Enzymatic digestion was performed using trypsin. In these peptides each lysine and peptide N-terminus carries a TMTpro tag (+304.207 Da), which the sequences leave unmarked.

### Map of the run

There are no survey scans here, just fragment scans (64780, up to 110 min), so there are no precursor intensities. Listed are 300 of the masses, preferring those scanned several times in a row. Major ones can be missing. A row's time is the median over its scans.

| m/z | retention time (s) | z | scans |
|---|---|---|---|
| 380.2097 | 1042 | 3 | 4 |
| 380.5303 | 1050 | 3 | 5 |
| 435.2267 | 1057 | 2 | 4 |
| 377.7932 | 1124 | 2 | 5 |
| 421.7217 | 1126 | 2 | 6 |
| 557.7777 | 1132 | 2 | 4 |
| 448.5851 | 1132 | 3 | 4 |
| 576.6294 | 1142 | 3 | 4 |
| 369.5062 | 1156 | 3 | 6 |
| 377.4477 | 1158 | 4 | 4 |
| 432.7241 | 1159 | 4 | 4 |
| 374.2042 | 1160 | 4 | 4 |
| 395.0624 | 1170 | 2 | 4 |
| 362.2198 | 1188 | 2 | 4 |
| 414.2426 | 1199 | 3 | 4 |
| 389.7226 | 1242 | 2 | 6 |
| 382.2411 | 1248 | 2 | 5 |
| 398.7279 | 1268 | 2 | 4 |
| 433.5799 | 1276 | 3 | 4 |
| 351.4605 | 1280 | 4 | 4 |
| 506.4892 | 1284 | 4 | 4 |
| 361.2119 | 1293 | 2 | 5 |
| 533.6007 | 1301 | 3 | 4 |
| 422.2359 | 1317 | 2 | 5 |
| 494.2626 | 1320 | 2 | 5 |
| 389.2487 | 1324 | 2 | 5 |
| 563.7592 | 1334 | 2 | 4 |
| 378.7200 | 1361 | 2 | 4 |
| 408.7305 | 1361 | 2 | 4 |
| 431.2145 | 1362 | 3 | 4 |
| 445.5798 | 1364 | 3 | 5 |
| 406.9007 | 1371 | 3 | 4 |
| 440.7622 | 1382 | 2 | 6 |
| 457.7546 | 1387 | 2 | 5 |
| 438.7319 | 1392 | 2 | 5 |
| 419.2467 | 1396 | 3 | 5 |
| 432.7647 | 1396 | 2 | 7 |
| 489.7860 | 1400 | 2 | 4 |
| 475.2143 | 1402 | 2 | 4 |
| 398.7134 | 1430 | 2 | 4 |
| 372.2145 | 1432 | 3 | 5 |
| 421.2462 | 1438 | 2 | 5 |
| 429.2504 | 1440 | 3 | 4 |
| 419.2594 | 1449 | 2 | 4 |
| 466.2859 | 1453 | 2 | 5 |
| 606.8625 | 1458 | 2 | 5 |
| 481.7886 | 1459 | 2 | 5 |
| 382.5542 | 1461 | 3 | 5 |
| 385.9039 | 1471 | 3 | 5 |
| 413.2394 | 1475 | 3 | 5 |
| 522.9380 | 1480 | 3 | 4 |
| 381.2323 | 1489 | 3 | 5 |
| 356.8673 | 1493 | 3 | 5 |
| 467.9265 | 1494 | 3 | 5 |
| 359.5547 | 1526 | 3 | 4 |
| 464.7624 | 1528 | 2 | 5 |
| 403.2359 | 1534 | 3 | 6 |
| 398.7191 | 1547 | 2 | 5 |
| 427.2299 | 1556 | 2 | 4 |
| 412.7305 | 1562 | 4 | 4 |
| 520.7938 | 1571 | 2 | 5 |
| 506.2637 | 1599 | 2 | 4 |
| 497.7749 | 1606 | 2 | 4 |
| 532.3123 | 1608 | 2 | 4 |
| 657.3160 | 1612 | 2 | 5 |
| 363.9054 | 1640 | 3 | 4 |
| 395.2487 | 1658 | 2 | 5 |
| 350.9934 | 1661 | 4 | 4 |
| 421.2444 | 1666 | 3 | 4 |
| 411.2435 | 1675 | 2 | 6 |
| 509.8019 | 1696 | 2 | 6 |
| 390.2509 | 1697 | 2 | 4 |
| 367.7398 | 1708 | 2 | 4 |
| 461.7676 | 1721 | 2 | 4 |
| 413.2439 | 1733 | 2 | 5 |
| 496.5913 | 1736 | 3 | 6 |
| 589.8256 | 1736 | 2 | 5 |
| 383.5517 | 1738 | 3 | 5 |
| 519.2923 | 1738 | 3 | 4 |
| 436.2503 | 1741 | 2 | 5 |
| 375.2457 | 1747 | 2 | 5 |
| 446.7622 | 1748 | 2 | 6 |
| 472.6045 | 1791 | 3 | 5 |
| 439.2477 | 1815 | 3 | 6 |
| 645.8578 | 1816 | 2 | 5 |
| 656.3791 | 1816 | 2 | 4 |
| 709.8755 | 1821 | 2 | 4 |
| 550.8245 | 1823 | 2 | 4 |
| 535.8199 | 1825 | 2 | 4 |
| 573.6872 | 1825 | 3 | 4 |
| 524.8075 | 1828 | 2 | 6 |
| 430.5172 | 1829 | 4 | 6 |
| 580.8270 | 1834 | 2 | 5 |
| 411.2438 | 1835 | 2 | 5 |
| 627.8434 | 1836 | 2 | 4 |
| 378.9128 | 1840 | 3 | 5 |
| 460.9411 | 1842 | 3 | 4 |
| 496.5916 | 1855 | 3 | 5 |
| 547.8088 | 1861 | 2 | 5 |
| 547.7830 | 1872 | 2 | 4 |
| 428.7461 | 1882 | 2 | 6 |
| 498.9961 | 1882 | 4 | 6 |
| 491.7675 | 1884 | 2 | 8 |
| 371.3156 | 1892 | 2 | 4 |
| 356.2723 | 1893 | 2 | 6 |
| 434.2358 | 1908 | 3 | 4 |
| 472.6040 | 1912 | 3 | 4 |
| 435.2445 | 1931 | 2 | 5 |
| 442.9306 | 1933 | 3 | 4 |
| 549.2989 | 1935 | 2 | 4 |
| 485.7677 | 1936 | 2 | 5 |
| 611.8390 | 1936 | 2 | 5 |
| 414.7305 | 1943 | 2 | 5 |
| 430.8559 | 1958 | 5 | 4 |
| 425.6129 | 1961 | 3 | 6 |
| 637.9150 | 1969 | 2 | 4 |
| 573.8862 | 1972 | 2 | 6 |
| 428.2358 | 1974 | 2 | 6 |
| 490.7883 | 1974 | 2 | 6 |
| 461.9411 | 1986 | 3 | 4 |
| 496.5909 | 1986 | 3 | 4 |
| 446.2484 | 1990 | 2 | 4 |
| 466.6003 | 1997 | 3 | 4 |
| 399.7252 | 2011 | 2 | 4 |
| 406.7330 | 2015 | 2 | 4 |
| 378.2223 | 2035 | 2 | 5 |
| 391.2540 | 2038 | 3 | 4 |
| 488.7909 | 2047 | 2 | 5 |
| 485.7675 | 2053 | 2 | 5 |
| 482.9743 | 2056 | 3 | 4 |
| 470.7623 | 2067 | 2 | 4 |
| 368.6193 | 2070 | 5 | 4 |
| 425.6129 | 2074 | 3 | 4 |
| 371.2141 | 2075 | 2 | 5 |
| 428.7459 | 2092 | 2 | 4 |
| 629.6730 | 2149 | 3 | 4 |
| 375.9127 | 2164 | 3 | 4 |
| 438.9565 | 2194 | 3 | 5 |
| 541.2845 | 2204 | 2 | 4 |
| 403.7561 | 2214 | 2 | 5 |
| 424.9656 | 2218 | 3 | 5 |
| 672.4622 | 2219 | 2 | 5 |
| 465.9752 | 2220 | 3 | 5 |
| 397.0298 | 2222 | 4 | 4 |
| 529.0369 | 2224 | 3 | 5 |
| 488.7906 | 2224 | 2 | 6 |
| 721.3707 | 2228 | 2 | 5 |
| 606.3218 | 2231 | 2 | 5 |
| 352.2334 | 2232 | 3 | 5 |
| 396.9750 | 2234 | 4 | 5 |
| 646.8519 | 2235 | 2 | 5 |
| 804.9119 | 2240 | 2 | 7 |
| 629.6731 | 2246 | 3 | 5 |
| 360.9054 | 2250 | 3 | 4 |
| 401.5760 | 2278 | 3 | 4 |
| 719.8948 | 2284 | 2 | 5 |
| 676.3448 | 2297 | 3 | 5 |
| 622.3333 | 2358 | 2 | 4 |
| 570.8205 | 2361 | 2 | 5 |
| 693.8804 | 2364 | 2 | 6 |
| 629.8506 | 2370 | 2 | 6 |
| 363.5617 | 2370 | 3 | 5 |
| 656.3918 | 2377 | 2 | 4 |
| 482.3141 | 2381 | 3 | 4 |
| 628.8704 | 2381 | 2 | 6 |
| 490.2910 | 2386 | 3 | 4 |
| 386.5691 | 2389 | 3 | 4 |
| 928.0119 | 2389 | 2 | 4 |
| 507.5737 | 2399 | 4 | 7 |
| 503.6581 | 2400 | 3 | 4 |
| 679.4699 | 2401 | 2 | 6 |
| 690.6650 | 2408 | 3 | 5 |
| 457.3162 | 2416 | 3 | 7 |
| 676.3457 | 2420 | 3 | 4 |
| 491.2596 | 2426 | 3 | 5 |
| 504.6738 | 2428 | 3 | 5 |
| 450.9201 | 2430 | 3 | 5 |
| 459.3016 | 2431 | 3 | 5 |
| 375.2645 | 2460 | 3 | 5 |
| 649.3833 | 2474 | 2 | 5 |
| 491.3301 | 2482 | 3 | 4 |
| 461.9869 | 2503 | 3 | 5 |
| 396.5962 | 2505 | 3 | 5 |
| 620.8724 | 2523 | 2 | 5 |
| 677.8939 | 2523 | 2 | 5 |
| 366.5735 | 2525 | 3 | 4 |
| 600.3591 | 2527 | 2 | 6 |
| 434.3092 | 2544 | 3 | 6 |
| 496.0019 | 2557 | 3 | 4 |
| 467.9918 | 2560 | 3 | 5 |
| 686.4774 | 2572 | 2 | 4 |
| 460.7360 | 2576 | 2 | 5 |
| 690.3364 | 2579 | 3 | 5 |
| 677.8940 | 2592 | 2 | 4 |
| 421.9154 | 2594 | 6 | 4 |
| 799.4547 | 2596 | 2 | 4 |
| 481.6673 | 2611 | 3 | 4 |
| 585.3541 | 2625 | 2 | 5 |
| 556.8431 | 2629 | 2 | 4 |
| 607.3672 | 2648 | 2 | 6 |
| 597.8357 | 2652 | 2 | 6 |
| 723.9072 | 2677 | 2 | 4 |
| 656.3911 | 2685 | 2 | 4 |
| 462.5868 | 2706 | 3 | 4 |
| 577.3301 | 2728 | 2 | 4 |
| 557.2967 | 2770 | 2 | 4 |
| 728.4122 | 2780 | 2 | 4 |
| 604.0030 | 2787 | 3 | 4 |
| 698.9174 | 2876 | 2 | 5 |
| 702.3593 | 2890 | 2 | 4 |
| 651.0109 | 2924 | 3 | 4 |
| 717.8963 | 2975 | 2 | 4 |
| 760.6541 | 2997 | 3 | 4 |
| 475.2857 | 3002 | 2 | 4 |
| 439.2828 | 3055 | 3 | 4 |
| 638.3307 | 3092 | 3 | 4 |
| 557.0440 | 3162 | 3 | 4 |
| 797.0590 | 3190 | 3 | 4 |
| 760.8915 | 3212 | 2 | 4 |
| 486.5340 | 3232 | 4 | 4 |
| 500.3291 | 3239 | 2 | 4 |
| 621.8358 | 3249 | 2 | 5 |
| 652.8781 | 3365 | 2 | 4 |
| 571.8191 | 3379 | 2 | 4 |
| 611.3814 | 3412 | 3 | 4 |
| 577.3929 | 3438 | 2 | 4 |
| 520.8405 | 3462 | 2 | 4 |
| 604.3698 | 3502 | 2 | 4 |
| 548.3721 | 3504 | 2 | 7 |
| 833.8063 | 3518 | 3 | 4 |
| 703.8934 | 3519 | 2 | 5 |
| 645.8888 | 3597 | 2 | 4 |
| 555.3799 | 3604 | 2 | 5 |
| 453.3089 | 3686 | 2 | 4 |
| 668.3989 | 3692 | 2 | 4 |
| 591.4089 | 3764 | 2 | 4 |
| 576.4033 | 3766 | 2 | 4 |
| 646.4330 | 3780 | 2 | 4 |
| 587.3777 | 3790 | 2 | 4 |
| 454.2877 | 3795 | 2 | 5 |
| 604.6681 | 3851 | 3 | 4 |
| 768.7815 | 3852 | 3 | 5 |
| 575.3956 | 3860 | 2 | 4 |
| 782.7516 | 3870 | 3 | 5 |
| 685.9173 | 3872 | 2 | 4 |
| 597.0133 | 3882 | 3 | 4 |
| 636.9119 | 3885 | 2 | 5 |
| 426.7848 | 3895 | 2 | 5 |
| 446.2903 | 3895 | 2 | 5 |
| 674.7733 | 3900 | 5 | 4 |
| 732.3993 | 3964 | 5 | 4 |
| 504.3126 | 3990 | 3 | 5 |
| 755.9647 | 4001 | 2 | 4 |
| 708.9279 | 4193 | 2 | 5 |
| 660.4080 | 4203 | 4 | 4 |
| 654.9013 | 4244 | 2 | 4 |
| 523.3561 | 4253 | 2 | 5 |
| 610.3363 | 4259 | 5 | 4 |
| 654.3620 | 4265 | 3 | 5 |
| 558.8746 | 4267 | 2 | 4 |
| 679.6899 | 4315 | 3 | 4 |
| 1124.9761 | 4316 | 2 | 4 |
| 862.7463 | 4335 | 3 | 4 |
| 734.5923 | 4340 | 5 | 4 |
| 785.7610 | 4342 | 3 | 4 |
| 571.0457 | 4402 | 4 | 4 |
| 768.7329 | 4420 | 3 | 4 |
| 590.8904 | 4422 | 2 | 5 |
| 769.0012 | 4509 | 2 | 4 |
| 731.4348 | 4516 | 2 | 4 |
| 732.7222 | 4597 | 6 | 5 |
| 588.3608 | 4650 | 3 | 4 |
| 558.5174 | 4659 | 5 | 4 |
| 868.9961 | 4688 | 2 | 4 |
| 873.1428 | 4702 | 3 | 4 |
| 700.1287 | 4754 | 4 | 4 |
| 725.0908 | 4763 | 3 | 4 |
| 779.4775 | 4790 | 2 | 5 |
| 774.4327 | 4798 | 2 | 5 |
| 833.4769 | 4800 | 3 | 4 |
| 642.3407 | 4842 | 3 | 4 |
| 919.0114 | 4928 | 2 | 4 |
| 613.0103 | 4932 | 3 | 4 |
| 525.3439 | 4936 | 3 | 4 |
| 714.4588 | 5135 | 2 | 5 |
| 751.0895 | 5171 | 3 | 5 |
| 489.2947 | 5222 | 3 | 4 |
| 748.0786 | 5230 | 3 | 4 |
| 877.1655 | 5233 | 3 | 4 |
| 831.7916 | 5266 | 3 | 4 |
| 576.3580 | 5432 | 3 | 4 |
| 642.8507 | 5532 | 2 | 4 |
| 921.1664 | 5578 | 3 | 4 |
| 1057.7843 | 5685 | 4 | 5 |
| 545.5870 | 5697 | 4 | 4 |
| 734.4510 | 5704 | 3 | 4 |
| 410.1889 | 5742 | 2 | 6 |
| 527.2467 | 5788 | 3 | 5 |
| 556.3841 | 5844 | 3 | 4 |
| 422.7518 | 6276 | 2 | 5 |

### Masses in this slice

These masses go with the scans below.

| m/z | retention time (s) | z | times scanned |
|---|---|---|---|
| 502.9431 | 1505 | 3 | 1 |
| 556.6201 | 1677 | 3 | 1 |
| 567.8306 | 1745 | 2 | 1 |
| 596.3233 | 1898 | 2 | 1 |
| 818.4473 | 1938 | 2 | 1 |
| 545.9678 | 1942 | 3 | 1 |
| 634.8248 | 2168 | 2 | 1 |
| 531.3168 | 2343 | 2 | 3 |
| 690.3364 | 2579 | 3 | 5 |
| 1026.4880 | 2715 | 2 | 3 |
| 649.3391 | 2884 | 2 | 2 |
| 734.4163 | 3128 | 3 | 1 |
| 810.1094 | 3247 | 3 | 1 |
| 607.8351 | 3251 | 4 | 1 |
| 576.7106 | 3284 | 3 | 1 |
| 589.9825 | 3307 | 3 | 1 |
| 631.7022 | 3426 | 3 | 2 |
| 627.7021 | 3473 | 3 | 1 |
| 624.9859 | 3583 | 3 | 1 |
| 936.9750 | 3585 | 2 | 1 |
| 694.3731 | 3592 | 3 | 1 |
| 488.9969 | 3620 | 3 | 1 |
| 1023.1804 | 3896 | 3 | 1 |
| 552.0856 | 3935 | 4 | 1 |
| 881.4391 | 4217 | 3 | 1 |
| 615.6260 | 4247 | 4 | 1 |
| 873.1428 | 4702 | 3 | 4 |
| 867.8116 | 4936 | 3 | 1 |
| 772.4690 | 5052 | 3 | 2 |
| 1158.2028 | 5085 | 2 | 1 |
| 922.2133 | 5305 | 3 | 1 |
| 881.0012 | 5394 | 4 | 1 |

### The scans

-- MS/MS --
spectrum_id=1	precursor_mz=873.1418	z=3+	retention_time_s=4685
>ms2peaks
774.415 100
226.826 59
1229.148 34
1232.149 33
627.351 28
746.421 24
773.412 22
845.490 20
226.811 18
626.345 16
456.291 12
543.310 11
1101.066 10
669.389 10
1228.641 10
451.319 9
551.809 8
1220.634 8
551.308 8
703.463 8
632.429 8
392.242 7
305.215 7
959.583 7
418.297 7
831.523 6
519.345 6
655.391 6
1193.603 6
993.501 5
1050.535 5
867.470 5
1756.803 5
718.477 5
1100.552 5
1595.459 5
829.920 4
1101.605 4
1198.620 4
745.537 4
Peak labels: y4 (456.291), y9 (1101.605), y9++ (551.308), y14++ (829.920), y17++ (993.501), y19++ (1100.552), b1 (418.297), b2 (519.345), b3 (632.429), b4 (703.463), b5 (831.523), b6 (959.583), y10-H2O (1198.620), precursor-NH3+++ (867.470), whole tag (305.215), y9++ 13C (551.809)
Suggested sequence: ITLAQQWQAGDSIW[+15.9949]SRPAIR
Est. probability: 25%
Next best: ITLAQQW[+15.9949]QAGDSIWSRPAIR, probability 10%
Same sequence; the site is what is uncertain.

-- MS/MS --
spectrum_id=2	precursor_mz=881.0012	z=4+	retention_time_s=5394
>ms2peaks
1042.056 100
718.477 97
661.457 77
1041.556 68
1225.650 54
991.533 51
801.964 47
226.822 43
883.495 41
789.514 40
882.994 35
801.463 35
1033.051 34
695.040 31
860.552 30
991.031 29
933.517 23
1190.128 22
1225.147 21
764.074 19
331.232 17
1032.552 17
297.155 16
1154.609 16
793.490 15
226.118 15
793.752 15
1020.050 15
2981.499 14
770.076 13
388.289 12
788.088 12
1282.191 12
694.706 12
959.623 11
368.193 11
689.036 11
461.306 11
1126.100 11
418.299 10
Peak labels: y3 (661.457), y3++ (331.232), y4 (718.477), y5 (789.514), y6 (860.552), y7 (959.623), b1 (418.299), b8++ (801.463), b9++ (882.994), b10++ (933.517), b11++ (991.031), b12++ (1041.556), b17++ (1225.147), b12-H2O++ (1032.552), b12-NH3++ (1033.051), int PAG (226.118), int PAGA (297.155), int PAGAA (368.193), b8++ 13C (801.964), b9++ 13C (883.495), b11++ 13C (991.533), b12++ 13C (1042.056), b17++ 13C (1225.650)
Suggested sequence: LFIDNFDKYTDTPAGAALVAAGPKL
Est. probability: 99%
Next best: nothing close

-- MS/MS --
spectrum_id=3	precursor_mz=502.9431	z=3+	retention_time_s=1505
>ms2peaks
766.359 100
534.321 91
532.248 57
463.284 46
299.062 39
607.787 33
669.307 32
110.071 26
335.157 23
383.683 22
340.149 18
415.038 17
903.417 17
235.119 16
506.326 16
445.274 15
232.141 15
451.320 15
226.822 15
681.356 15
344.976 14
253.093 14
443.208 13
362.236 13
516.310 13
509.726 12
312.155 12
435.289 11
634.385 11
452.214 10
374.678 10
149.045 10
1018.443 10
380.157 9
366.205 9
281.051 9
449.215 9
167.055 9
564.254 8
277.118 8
Peak labels: y1 (451.320), imm H (110.071)
Suggested sequence: QADNEGHK
Est. probability: 30%
Next best: nothing close
Likely also present: GTAM[+15.9949]NPVDHPHGGGEGR [z=4] - y2 (232.141), b2 (463.284), y6 (532.248), b3 (534.321), y7 (669.307), b4 (681.356), y8 (766.359), y9 (903.417), y10 (1018.443)

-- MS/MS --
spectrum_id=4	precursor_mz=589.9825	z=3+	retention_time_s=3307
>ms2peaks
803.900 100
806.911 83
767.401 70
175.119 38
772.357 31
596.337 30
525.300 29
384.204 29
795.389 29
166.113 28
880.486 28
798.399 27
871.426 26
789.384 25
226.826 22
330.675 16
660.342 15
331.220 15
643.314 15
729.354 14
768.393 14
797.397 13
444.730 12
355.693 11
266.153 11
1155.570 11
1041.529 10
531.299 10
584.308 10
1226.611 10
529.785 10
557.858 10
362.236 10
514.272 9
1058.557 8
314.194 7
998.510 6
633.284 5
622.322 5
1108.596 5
Peak labels: y1 (175.119), y2 (331.220), y2++ (166.113), y4 (531.299), y4++ (266.153), y5 (660.342), y5++ (330.675), y6 (789.384), y7++ (444.730), y9 (1058.557), y9++ (529.785), y11++ (622.322), b1 (362.236), b2 (525.300), b3 (596.337), b5 (767.401), b6 (880.486), b8 (1108.596), y2-NH3 (314.194), y4-NH3 (514.272), y5-NH3 (643.314), y6-NH3 (772.357), y7-NH3 (871.426), y9-NH3 (1041.529), y10-NH3 (1155.570), y11-NH3 (1226.611), precursor-NH3+++ (584.308)
Suggested sequence: GYANGLVEEAERR
Est. probability: 99%
Next best: nothing close

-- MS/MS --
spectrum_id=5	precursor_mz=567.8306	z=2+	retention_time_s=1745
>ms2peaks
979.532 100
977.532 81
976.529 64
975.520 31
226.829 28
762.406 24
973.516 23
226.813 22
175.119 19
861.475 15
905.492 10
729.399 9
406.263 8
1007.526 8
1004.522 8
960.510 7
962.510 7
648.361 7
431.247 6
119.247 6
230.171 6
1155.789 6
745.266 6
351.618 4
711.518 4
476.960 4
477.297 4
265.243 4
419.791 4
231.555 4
Peak labels: y1 (175.119), y7 (729.399), b1 (406.263), b2 (477.297), b4 (648.361), b5 (762.406), b6 (861.475)
Suggested sequence: TANGNVVR
Est. probability: 99%
Next best: nothing close

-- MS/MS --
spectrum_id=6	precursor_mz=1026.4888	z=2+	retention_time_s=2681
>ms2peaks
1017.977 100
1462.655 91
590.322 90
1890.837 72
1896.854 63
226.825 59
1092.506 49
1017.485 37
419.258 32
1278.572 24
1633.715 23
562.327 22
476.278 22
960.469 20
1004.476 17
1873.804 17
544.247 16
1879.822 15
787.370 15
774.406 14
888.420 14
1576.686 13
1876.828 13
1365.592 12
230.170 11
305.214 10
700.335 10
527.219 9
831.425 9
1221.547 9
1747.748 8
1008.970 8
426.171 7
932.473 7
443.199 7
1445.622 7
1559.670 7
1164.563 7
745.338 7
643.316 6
Peak labels: y4 (443.199), y5 (544.247), y6 (643.316), y7 (700.335), y8 (787.370), y9 (888.420), y11 (1092.506), y12 (1221.547), y13 (1278.572), y14 (1365.592), y15 (1462.655), y16 (1576.686), y17 (1633.715), b1 (419.258), b2 (476.278), b3 (590.322), b5 (774.406), b6 (831.425), b7 (960.469), b8 (1017.485), b9 (1164.563), y4-NH3 (426.171), y5-NH3 (527.219), y15-NH3 (1445.622), y16-NH3 (1559.670), a3 (562.327), a7 (932.473), precursor-NH3++ (1017.977), whole tag (305.214)
Suggested sequence: NGNPSGEGFTSGVTNN[-17.0265]GR
Est. probability: 35%
Next best: NGNPSGEGFTSGVTN[-17.0265]NGR, probability 35%
Same sequence; the site is what is uncertain.

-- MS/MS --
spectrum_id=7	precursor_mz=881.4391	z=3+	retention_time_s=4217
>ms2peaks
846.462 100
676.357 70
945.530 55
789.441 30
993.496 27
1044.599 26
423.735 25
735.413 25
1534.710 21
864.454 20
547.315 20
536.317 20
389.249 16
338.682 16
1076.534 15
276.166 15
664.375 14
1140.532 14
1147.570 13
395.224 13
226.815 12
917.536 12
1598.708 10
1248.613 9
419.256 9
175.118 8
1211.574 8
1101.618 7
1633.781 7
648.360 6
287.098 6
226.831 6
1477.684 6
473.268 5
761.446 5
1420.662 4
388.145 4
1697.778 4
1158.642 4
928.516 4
Peak labels: y1 (175.118), y2 (276.166), y3 (389.249), y4 (536.317), y5 (664.375), y6 (735.413), y7 (864.454), y8 (993.496), y9 (1140.532), y10 (1211.574), y15 (1598.708), y16 (1697.778), b1 (419.256), b2 (547.315), b3 (676.357), b4 (789.441), b5 (846.462), b6 (945.530), b7 (1044.599), b8 (1101.618), b9 (1158.642), y9-CH4SO (1076.534), y10-CH4SO (1147.570), y11-CH4SO (1248.613), y13-CH4SO (1420.662), y14-CH4SO (1477.684), y15-CH4SO (1534.710), y16-CH4SO (1633.781), a3 (648.360), a4 (761.446), a6 (917.536), int GGGD (287.098)
Suggested sequence: NQEIGVVGGGDTAM[+15.9949]EEAQFLTR
Est. probability: 99%
Next best: nothing close

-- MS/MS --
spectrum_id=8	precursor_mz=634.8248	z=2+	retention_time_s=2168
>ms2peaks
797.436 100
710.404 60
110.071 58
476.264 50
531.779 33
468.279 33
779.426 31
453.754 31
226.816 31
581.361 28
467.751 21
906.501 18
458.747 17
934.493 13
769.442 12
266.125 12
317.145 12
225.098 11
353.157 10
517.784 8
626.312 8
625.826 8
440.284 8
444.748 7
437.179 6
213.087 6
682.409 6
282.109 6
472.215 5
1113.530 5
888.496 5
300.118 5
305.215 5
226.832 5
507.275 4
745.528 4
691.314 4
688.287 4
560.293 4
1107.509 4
Peak labels: y4 (472.215), y6 (688.287), b1 (468.279), b2 (581.361), b3 (710.404), b4 (797.436), b5 (934.493), b5++ (467.751), b6++ (531.779), y3-H2O (317.145), b4-H2O (779.426), b5-H2O++ (458.747), a1 (440.284), a3 (682.409), a4 (769.442), a5 (906.501), precursor-NH3++ (626.312), int SH (225.098), int HQ (266.125), int SHQ (353.157), imm H (110.071), whole tag (305.215)
Suggested sequence: YIESHQTS
Est. probability: 99%
Next best: nothing close

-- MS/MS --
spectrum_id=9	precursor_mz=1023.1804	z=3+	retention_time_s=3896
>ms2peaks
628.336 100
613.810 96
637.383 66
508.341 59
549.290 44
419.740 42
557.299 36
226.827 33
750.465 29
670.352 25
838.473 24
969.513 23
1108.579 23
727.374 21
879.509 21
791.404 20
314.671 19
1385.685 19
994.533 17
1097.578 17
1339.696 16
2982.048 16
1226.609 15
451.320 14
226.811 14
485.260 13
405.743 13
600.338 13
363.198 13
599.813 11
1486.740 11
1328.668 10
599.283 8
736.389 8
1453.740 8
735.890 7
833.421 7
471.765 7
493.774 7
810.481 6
Peak labels: y1 (451.320), y2 (508.341), y3 (637.383), y4 (750.465), y5 (879.509), y6 (994.533), y7 (1108.579), y9 (1328.668), y10 (1385.685), y11 (1486.740), b2 (557.299), b3 (628.336), b3++ (314.671), b4++ (363.198), b5 (838.473), b5++ (419.740), b6 (969.513), b6++ (485.260), b7 (1097.578), b7++ (549.290), b8 (1226.609), b8++ (613.810), b9 (1339.696), b9++ (670.352), b10 (1453.740), b10++ (727.374), b11++ (791.404), b12-NH3++ (833.421), a3 (600.338), a5 (810.481), int PLMQE (599.283)
Suggested sequence: DHAPLMQEINQTGGYNDEIEGK
Est. probability: 99%
Next best: nothing close

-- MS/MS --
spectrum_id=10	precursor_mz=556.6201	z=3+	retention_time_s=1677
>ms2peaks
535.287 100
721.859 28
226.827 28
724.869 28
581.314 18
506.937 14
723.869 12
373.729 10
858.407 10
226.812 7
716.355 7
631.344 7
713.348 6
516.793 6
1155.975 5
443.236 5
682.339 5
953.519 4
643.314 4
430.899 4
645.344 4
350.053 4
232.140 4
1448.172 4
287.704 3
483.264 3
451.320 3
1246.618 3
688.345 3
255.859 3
Peak labels: y2 (232.140), b2++ (287.704), b4++ (373.729), b7++ (516.793), b8++ (581.314), b9++ (645.344), y4-CH4SO (443.236), y6-CH4SO (643.314), y8-CH4SO (858.407), precursor-CH4SO+++ (535.287)
Suggested sequence: LRGDNTAEQM[+15.9949]GR
Est. probability: 90%
Next best: nothing close

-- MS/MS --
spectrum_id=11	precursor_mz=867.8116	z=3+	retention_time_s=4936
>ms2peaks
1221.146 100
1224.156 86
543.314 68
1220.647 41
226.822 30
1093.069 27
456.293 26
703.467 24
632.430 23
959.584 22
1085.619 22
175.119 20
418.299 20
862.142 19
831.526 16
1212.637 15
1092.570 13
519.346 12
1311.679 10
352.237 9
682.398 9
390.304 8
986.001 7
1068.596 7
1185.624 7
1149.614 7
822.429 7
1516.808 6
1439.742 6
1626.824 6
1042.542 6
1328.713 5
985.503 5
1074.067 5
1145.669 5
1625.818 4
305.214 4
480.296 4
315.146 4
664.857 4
Peak labels: y1 (175.119), y4 (456.293), y9 (1085.619), y9++ (543.314), y12 (1328.713), y12++ (664.857), y17++ (985.503), y19++ (1092.570), b1 (418.299), b2 (519.346), b3 (632.430), b4 (703.467), b5 (831.526), b6 (959.584), b7 (1145.669), b11 (1516.808), y6-NH3 (682.398), y9-NH3 (1068.596), y12-NH3 (1311.679), y13-NH3 (1439.742), y14-NH3 (1625.818), a1 (390.304), precursor-NH3+++ (862.142), int QW (315.146), whole tag (305.214), y17++ 13C (986.001), y19++ 13C (1093.069), y14-NH3 13C (1626.824)
Suggested sequence: ITLAQQWQAGDSIWSRPAIR
Est. probability: 99%
Next best: nothing close

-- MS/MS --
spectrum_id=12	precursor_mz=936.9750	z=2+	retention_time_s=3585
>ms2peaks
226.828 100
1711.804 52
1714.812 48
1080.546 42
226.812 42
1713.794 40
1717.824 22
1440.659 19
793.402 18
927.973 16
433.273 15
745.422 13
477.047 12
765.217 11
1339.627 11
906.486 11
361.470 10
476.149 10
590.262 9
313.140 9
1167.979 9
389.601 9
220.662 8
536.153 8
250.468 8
Peak labels: y8 (1080.546), y11 (1339.627), y12 (1440.659), b1 (433.273), b5 (793.402), b6 (906.486), precursor-H2O++ (927.973)
Suggested sequence: QTSGDLYQMEQIR
Est. probability: 90%
Next best: nothing close

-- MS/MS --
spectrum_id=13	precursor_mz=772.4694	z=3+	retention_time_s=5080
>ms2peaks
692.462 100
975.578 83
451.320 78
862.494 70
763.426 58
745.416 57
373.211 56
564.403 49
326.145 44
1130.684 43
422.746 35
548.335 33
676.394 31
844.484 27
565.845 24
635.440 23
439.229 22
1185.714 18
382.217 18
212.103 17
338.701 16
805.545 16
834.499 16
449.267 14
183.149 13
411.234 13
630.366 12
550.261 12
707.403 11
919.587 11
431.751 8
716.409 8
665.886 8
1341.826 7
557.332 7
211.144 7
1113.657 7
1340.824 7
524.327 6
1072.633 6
Peak labels: y1 (451.320), y2 (564.403), y3 (635.440), y4 (692.462), y5 (805.545), y6 (919.587), y8 (1130.684), y8++ (565.845), y10 (1340.824), b2 (449.267), b3 (548.335), b4 (676.394), b5 (763.426), b6 (862.494), b7 (975.578), b8 (1072.633), b9 (1185.714), y8-NH3 (1113.657), y8-NH3++ (557.332), b5-H2O (745.416), b6-H2O (844.484), a6 (834.499), int LP-CO (183.149), int LP (211.144), int PN (212.103), int PNN (326.145), int IPNN (439.229), y10 13C (1341.826)
Suggested sequence: GSVQSVLPIPNNLGAIK
Est. probability: 99%
Next best: nothing close

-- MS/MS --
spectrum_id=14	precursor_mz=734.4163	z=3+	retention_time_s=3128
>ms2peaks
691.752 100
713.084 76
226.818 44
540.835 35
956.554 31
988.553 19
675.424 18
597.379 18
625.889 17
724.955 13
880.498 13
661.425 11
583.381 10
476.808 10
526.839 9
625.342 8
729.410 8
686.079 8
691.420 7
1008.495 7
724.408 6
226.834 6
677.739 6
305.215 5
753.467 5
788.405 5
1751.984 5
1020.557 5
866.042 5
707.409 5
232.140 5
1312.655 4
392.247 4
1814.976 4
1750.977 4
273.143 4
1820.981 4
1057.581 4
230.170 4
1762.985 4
Peak labels: y2 (232.140), y10 (1008.495), b1 (392.247), b3++ (476.808), b4++ (540.835), b5++ (597.379), b6++ (625.889), b7++ (675.424), b8++ (724.955), b9++ (753.467), y8-CH4SO (788.405), y11-CH4SO (1057.581), precursor-CH4SO+++ (713.084), whole tag (305.215)
Suggested sequence: SKQQIGVVGM[+15.9949]AVM[+15.9949]GR
Est. probability: 99%
Next best: nothing close

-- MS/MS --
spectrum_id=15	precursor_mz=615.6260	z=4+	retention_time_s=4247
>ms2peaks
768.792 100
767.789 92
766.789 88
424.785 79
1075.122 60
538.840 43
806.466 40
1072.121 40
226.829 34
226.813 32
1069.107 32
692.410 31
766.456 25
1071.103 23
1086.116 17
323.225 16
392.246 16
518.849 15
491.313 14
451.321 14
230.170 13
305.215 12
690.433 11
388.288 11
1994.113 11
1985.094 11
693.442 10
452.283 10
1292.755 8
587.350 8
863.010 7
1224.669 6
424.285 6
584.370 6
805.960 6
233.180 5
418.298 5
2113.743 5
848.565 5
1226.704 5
Peak labels: y5 (848.565), y5++ (424.785), y7++ (538.840), y9 (1292.755), b1 (392.246), b2 (491.313), b4++ (518.849), b5++ (584.370), b7++ (692.410), b9++ (806.466), b10++ (863.010), y8-H2O++ (587.350), whole tag (305.215)
Suggested sequence: SVIKMTDLDLAGKR
Est. probability: 99%
Next best: nothing close

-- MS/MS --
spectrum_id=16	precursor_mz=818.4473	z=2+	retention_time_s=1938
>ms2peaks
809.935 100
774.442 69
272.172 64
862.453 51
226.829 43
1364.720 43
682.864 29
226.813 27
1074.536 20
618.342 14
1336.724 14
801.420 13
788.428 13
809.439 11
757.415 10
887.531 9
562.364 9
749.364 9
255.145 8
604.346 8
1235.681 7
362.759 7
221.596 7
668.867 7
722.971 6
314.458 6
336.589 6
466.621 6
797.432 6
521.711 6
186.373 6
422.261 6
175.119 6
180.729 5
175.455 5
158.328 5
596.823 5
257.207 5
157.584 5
Peak labels: y1 (175.119), y2 (272.172), y6 (749.364), y7 (862.453), y9 (1074.536), b2 (562.364), b4 (774.442), b5 (887.531), b8 (1235.681), b8++ (618.342), b9 (1364.720), b9++ (682.864), y2-NH3 (255.145), b4-NH3 (757.415), a9 (1336.724), precursor-H2O++ (809.439), precursor-NH3++ (809.935)
Suggested sequence: TRPDLPNHEPR
Est. probability: 99%
Next best: nothing close

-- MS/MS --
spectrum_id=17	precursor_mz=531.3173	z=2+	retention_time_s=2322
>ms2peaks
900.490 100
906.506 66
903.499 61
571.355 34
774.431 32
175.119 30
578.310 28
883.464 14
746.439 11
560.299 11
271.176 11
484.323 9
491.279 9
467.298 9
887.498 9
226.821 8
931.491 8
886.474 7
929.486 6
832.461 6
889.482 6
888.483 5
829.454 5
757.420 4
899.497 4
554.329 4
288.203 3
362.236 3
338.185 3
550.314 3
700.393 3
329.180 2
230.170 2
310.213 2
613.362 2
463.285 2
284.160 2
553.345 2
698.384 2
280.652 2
Peak labels: y1 (175.119), y2 (288.203), y4 (484.323), y5 (571.355), y6 (700.393), b1 (362.236), b2 (491.279), b3 (578.310), b5 (774.431), y2-NH3 (271.176), y4-NH3 (467.298), y5-H2O (553.345), y5-NH3 (554.329), b3-H2O (560.299), a2 (463.285), a3 (550.314), a5 (746.439), int SPV (284.160), int PVI (310.213)
Suggested sequence: GESPVIR
Est. probability: 99%
Next best: nothing close

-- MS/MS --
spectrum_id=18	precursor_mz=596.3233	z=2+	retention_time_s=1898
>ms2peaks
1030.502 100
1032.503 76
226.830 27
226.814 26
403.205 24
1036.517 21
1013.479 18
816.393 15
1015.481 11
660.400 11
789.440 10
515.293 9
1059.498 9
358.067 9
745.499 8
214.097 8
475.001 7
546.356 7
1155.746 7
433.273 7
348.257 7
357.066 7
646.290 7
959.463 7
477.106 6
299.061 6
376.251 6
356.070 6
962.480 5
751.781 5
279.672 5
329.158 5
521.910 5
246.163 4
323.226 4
Peak labels: y4 (403.205), y7 (646.290), y9 (816.393), b1 (376.251), b2 (433.273), b3 (546.356), b5 (660.400), b6 (789.440), y3-NH3 (329.158), a1 (348.257)
Suggested sequence: AGLGGEGNGR
Est. probability: 99%
Next best: nothing close

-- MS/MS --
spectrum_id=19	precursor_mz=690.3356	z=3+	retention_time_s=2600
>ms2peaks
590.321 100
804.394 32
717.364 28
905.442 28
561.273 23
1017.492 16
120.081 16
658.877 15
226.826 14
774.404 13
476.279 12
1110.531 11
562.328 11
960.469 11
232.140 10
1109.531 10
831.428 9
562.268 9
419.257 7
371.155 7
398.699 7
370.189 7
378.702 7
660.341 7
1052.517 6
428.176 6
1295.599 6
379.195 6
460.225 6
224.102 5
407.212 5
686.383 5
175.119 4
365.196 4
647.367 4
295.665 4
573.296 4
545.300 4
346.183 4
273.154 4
Peak labels: y1 (175.119), y2 (232.140), y3 (346.183), y4 (460.225), y5 (561.273), y6 (660.341), y7 (717.364), y8 (804.394), y9 (905.442), y10 (1052.517), y11 (1109.531), y13 (1295.599), b1 (419.257), b2 (476.279), b3 (590.321), b5 (774.404), b6 (831.428), b7 (960.469), b8 (1017.492), b3-NH3 (573.296), a3 (562.328), int PSGE (371.155), int PSGEG (428.176), imm F (120.081), y11 13C (1110.531)
Suggested sequence: NGNPSGEGFTSGVTNNGR
Est. probability: 99%
Next best: nothing close

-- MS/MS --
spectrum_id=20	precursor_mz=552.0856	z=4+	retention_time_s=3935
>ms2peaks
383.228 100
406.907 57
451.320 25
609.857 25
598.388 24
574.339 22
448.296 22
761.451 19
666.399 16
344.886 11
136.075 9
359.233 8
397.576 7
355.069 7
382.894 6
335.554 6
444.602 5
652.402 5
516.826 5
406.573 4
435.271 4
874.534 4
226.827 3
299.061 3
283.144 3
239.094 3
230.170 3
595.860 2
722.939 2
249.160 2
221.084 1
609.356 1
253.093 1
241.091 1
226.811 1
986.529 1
Peak labels: y1 (451.320), y2 (598.388), y3 (761.451), y4 (874.534), b3++ (448.296), b4++ (516.826), b4+++ (344.886), b5++ (574.339), b5+++ (383.228), b6++ (609.857), b6+++ (406.907), b7++ (666.399), b7+++ (444.602), b8++ (722.939), int HD (253.093), imm Y (136.075)
Suggested sequence: KSAHDALIYFK
Est. probability: 99%
Next best: nothing close

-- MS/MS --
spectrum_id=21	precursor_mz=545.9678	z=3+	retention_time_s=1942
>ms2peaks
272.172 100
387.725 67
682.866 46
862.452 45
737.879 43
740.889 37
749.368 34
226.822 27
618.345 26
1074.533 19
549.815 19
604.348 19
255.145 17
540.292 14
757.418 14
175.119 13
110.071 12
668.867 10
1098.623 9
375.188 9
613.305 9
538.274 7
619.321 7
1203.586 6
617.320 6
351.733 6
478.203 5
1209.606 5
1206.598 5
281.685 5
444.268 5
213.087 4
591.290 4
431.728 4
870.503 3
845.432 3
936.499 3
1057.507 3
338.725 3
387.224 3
The same neutral mass as scan 16, in a different charge state and at about the same time. Recurring here: scan 16's b8++, b9++, y1, y2, y6, y7 and y9.
Peak labels: y1 (175.119), y2 (272.172), y4 (538.274), y6 (749.368), y6++ (375.188), y7 (862.452), y7++ (431.728), y9 (1074.533), b2++ (281.685), b4++ (387.725), b5++ (444.268), b7 (1098.623), b7++ (549.815), b8++ (618.345), b9++ (682.866), y2-NH3 (255.145), y7-NH3 (845.432), y9-NH3 (1057.507), b4-NH3 (757.418), b5-NH3 (870.503), precursor-NH3+++ (540.292), int PD (213.087), int PNHE (478.203), imm H (110.071)
Suggested sequence: TRPDLPNHEPR
Est. probability: 99%
Next best: nothing close

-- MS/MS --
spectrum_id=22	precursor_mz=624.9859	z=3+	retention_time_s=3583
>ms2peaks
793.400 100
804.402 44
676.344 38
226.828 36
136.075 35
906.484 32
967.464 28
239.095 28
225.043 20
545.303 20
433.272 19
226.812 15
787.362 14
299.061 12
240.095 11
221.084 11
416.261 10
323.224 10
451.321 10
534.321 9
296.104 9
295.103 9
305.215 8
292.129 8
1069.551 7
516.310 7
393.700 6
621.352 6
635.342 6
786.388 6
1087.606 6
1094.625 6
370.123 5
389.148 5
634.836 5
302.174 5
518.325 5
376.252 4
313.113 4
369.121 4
Same neutral mass as scan 12, in a different charge state and at about the same time. Shared peaks include scan 12's b1, b5 and b6.
Peak labels: y3 (416.261), y4 (545.303), y5 (676.344), y6 (804.402), y7 (967.464), b1 (433.272), b2 (534.321), b3 (621.352), b5 (793.400), b6 (906.484), b7 (1069.551), y6-H2O (786.388), y6-H2O++ (393.700), b2-H2O (516.310), int YQ (292.129), int QME (389.148), imm Y (136.075), whole tag (305.215)
Suggested sequence: QTSGDLYQMEQIR
Est. probability: 99%
Next best: nothing close

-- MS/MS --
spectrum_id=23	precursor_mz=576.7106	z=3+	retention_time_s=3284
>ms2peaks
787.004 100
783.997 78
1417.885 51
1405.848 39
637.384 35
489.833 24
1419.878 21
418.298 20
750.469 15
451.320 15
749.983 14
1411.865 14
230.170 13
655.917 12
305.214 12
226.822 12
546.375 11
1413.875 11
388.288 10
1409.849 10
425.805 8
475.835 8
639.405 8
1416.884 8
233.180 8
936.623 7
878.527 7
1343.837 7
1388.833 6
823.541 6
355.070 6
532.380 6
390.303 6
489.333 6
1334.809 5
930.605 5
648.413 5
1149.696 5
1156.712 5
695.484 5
Peak labels: y1 (451.320), y3 (637.384), y4 (750.469), y5 (878.527), y6++ (655.917), b1 (418.298), b2++ (425.805), b3++ (489.833), b4++ (546.375), b6++ (639.405), a1 (390.303), whole tag (305.214)
Suggested sequence: LKQIGEK
Est. probability: 90%
Next best: LKQLGEK, probability 10%
Leucine and isoleucine cannot be told apart here.

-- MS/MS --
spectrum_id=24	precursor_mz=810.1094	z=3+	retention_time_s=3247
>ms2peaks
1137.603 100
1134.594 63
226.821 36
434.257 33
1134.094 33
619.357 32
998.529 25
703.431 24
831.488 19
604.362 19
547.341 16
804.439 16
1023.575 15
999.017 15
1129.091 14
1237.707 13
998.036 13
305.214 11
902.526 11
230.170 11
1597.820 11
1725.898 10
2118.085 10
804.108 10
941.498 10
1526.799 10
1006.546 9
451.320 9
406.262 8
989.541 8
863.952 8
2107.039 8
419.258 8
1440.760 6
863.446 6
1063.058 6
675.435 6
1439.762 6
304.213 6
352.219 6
Peak labels: y1 (451.320), y2++ (304.213), y4++ (419.258), y6 (1023.575), y8 (1237.707), y8++ (619.357), y10 (1439.762), y11 (1526.799), y12 (1597.820), y13 (1725.898), y13++ (863.446), y15++ (941.498), y16++ (998.036), b1 (434.257), b2 (547.341), b3 (604.362), b4 (703.431), b5 (831.488), b6 (902.526), y6-NH3 (1006.546), a1 (406.262), a4 (675.435), precursor-H2O+++ (804.108), precursor-NH3+++ (804.439), whole tag (305.214), y13++ 13C (863.952), y16++ 13C (998.529), y10 13C (1440.760)
Suggested sequence: ELGVQASSDTIGETERK
Est. probability: 99%
Next best: nothing close

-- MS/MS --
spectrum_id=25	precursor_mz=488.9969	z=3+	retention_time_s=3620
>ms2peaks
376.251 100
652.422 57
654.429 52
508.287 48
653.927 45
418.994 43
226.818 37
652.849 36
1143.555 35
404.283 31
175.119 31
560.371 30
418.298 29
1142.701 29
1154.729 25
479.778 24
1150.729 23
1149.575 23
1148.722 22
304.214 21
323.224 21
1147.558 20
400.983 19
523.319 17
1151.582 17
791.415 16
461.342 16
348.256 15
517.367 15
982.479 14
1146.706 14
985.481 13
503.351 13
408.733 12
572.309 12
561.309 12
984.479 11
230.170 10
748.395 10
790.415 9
Peak labels: y1 (175.119), y2++ (304.214), b1 (404.283), b2 (517.367)
Suggested sequence: VLVIEKR
Est. probability: 90%
Next best: nothing close

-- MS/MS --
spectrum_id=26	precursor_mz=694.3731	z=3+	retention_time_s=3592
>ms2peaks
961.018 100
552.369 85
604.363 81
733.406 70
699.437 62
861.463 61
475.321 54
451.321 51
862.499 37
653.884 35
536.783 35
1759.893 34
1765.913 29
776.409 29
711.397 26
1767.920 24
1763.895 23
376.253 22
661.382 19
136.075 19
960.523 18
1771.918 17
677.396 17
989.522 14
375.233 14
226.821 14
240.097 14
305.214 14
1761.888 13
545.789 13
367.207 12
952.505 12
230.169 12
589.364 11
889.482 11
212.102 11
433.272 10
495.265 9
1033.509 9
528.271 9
Peak labels: y1 (451.321), y2 (552.369), y3 (699.437), y4 (862.499), b1 (376.253), b2 (475.321), b3 (604.363), b4 (733.406), b5 (861.463), b6 (989.522), imm Y (136.075), whole tag (305.214)
Suggested sequence: AVEEQQTEYFTK
Est. probability: 99%
Next best: nothing close
Likely also present: GALDDEQLKESIR [z=3] - y3 (375.233), b2 (433.272), b4 (661.382), b5 (776.409), b7 (1033.509)

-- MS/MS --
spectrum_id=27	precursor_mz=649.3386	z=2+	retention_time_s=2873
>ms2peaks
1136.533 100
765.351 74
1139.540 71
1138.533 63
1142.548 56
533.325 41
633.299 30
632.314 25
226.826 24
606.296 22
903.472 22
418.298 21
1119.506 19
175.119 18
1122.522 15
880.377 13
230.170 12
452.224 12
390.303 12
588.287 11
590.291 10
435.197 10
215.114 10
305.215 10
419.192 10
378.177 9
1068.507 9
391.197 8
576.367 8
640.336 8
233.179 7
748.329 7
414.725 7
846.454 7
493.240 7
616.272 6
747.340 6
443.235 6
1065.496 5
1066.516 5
Peak labels: y1 (175.119), y4 (452.224), y7 (765.351), y8 (880.377), b1 (418.298), b2 (533.325), b5 (846.454), b6 (903.472), y2-NH3 (215.114), y3-NH3 (378.177), y4-NH3 (435.197), y6-H2O (632.314), y6-NH3 (633.299), y7-H2O (747.340), y7-NH3 (748.329), a1 (390.303), precursor-H2O++ (640.336), int PTGY (419.192), whole tag (305.215)
Suggested sequence: LDDPTGYGR
Est. probability: 99%
Next best: nothing close

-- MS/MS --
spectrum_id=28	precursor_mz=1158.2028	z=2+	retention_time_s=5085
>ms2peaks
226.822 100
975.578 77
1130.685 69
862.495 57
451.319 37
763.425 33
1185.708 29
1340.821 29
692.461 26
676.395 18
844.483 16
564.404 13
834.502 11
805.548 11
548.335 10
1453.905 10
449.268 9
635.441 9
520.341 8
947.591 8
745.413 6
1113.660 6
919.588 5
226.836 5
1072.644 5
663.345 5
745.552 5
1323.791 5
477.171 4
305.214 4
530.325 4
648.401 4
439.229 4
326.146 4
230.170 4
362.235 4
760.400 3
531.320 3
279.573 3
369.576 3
Same neutral mass as scan 13, in a different charge state and at about the same time. Shared peaks include that scan's y1, y2, y3, y4, y5, y6, y8 and y10.
Peak labels: y1 (451.319), y2 (564.404), y3 (635.441), y4 (692.461), y5 (805.548), y6 (919.588), y8 (1130.685), y10 (1340.821), y11 (1453.905), b1 (362.235), b2 (449.268), b3 (548.335), b4 (676.395), b5 (763.425), b6 (862.495), b7 (975.578), b9 (1185.708), y8-NH3 (1113.660), y10-NH3 (1323.791), b3-H2O (530.325), b5-H2O (745.413), b6-H2O (844.483), a3 (520.341), a4 (648.401), a6 (834.502), int PNN (326.146), int IPNN (439.229), whole tag (305.214)
Suggested sequence: GSVQSVLPIPNNLGAIK
Est. probability: 99%
Next best: nothing close

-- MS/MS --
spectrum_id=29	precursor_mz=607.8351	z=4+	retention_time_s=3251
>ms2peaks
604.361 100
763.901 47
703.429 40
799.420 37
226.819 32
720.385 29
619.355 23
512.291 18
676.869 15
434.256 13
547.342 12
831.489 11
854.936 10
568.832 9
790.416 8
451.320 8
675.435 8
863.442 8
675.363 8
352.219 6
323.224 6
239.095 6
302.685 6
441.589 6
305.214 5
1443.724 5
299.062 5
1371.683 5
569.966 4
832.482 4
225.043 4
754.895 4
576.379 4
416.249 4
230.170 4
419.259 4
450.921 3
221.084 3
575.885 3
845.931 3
Same neutral mass as scan 24, in a different charge state and at about the same time. The peaks in common include scan 24's b2, b3, b4, b5, y1, y4++, y8++ and y13++.
Peak labels: y1 (451.320), y4++ (419.259), y6++ (512.291), y7++ (568.832), y8++ (619.355), y9++ (676.869), y10++ (720.385), y11++ (763.901), y12++ (799.420), y13++ (863.442), b1 (434.256), b2 (547.342), b3 (604.361), b4 (703.429), b5 (831.489), y11-H2O++ (754.895), y12-H2O++ (790.416), y13-NH3++ (854.936), a4 (675.435), whole tag (305.214)
Suggested sequence: ELGVQASSDTIGETERK
Est. probability: 99%
Next best: nothing close

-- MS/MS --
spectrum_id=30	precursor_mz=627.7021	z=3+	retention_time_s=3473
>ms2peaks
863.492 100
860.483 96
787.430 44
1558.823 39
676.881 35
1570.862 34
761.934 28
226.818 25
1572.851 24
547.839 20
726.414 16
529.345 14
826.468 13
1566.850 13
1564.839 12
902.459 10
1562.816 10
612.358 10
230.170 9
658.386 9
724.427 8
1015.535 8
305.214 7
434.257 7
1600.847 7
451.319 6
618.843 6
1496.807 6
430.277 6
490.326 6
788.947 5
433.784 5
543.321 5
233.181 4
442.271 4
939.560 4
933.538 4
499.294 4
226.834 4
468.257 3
Peak labels: y4 (430.277), y5 (529.345), y6 (658.386), y7 (787.430), y8 (902.459), y9 (1015.535), y10++ (724.427), b1 (434.257), b2++ (433.784), b3++ (490.326), b4++ (547.839), b5++ (612.358), b6++ (676.881), b7++ (726.414), b8++ (761.934), whole tag (305.214)
Suggested sequence: EKIDEEVALAR
Est. probability: 99%
Next best: nothing close

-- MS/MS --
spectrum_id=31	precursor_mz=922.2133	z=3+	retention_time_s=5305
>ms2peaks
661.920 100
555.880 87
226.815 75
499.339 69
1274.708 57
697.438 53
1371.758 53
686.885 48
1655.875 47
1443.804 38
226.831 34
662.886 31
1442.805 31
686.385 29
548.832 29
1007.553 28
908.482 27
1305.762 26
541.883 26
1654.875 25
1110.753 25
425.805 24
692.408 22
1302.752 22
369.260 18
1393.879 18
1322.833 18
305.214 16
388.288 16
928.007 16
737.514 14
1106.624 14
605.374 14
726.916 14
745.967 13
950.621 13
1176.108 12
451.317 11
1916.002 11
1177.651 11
Peak labels: y6 (692.408), y8 (908.482), y9 (1007.553), y10 (1106.624), y11 (1177.651), y12 (1274.708), y13 (1371.758), y13++ (686.385), y14 (1442.805), y16 (1654.875), b1 (737.514), b1++ (369.260), b2++ (425.805), b3++ (499.339), b4 (1110.753), b4++ (555.880), b6 (1322.833), b6++ (661.920), b7 (1393.879), b7++ (697.438), b8++ (745.967), whole tag (305.214), y13++ 13C (686.885), y14 13C (1443.804), y16 13C (1655.875)
Suggested sequence: KIFLPDAPPAVVTDTVGFIR
Est. probability: 99%
Next best: nothing close

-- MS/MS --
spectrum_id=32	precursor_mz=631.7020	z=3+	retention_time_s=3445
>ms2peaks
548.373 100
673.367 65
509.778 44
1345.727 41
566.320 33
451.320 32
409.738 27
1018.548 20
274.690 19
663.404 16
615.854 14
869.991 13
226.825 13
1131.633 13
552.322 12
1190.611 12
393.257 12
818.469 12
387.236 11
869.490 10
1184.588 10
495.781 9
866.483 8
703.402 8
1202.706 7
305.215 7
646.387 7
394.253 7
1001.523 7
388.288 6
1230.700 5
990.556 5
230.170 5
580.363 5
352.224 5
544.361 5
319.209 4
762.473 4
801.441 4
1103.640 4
Peak labels: y1 (451.320), y2 (548.373), y2++ (274.690), y3 (663.404), y4 (762.473), b3++ (352.224), b4 (818.469), b4++ (409.738), b6 (1018.548), b6++ (509.778), b7 (1131.633), b7++ (566.320), b8 (1230.700), b8++ (615.854), b9 (1345.727), b9++ (673.367), b4-NH3 (801.441), b6-NH3 (1001.523), a6 (990.556), a7 (1103.640), a8 (1202.706), whole tag (305.215)
Suggested sequence: RIEDAELVDPK
Est. probability: 99%
Next best: nothing close

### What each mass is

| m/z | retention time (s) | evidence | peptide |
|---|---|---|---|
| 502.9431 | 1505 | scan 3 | QADNEGHK (only a guess) |
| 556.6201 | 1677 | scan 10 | LRGDNTAEQM[+15.9949]GR |
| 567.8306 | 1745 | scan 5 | TANGNVVR |
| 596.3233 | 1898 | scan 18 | AGLGGEGNGR |
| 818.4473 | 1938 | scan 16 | TRPDLPNHEPR |
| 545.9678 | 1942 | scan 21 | TRPDLPNHEPR |
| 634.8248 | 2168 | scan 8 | YIESHQTS |
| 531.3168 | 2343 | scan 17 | GESPVIR |
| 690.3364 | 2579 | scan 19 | NGNPSGEGFTSGVTNNGR |
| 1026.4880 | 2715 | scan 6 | NGNPSGEGFTSGVTNN[-17.0265]GR (only a guess) |
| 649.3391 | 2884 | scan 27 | LDDPTGYGR |
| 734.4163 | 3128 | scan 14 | SKQQIGVVGM[+15.9949]AVM[+15.9949]GR |
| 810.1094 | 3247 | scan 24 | ELGVQASSDTIGETERK |
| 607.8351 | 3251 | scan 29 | ELGVQASSDTIGETERK |
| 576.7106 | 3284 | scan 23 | LKQIGEK |
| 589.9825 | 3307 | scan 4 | GYANGLVEEAERR |
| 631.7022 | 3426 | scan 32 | RIEDAELVDPK |
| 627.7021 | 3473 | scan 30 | EKIDEEVALAR |
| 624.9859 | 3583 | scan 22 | QTSGDLYQMEQIR |
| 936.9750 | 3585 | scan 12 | QTSGDLYQMEQIR |
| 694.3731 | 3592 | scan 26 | AVEEQQTEYFTK |
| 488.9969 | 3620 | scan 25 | VLVIEKR |
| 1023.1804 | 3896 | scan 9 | DHAPLMQEINQTGGYNDEIEGK |
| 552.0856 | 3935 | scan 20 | KSAHDALIYFK |
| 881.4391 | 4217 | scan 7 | NQEIGVVGGGDTAM[+15.9949]EEAQFLTR |
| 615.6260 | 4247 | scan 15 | SVIKMTDLDLAGKR |
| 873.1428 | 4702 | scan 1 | ITLAQQWQAGDSIW[+15.9949]SRPAIR (only a guess) |
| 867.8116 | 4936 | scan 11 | ITLAQQWQAGDSIWSRPAIR |
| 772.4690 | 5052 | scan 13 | GSVQSVLPIPNNLGAIK |
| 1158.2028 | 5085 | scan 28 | GSVQSVLPIPNNLGAIK |
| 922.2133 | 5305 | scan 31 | KIFLPDAPPAVVTDTVGFIR |
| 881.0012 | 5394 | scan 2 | LFIDNFDKYTDTPAGAALVAAGPKL |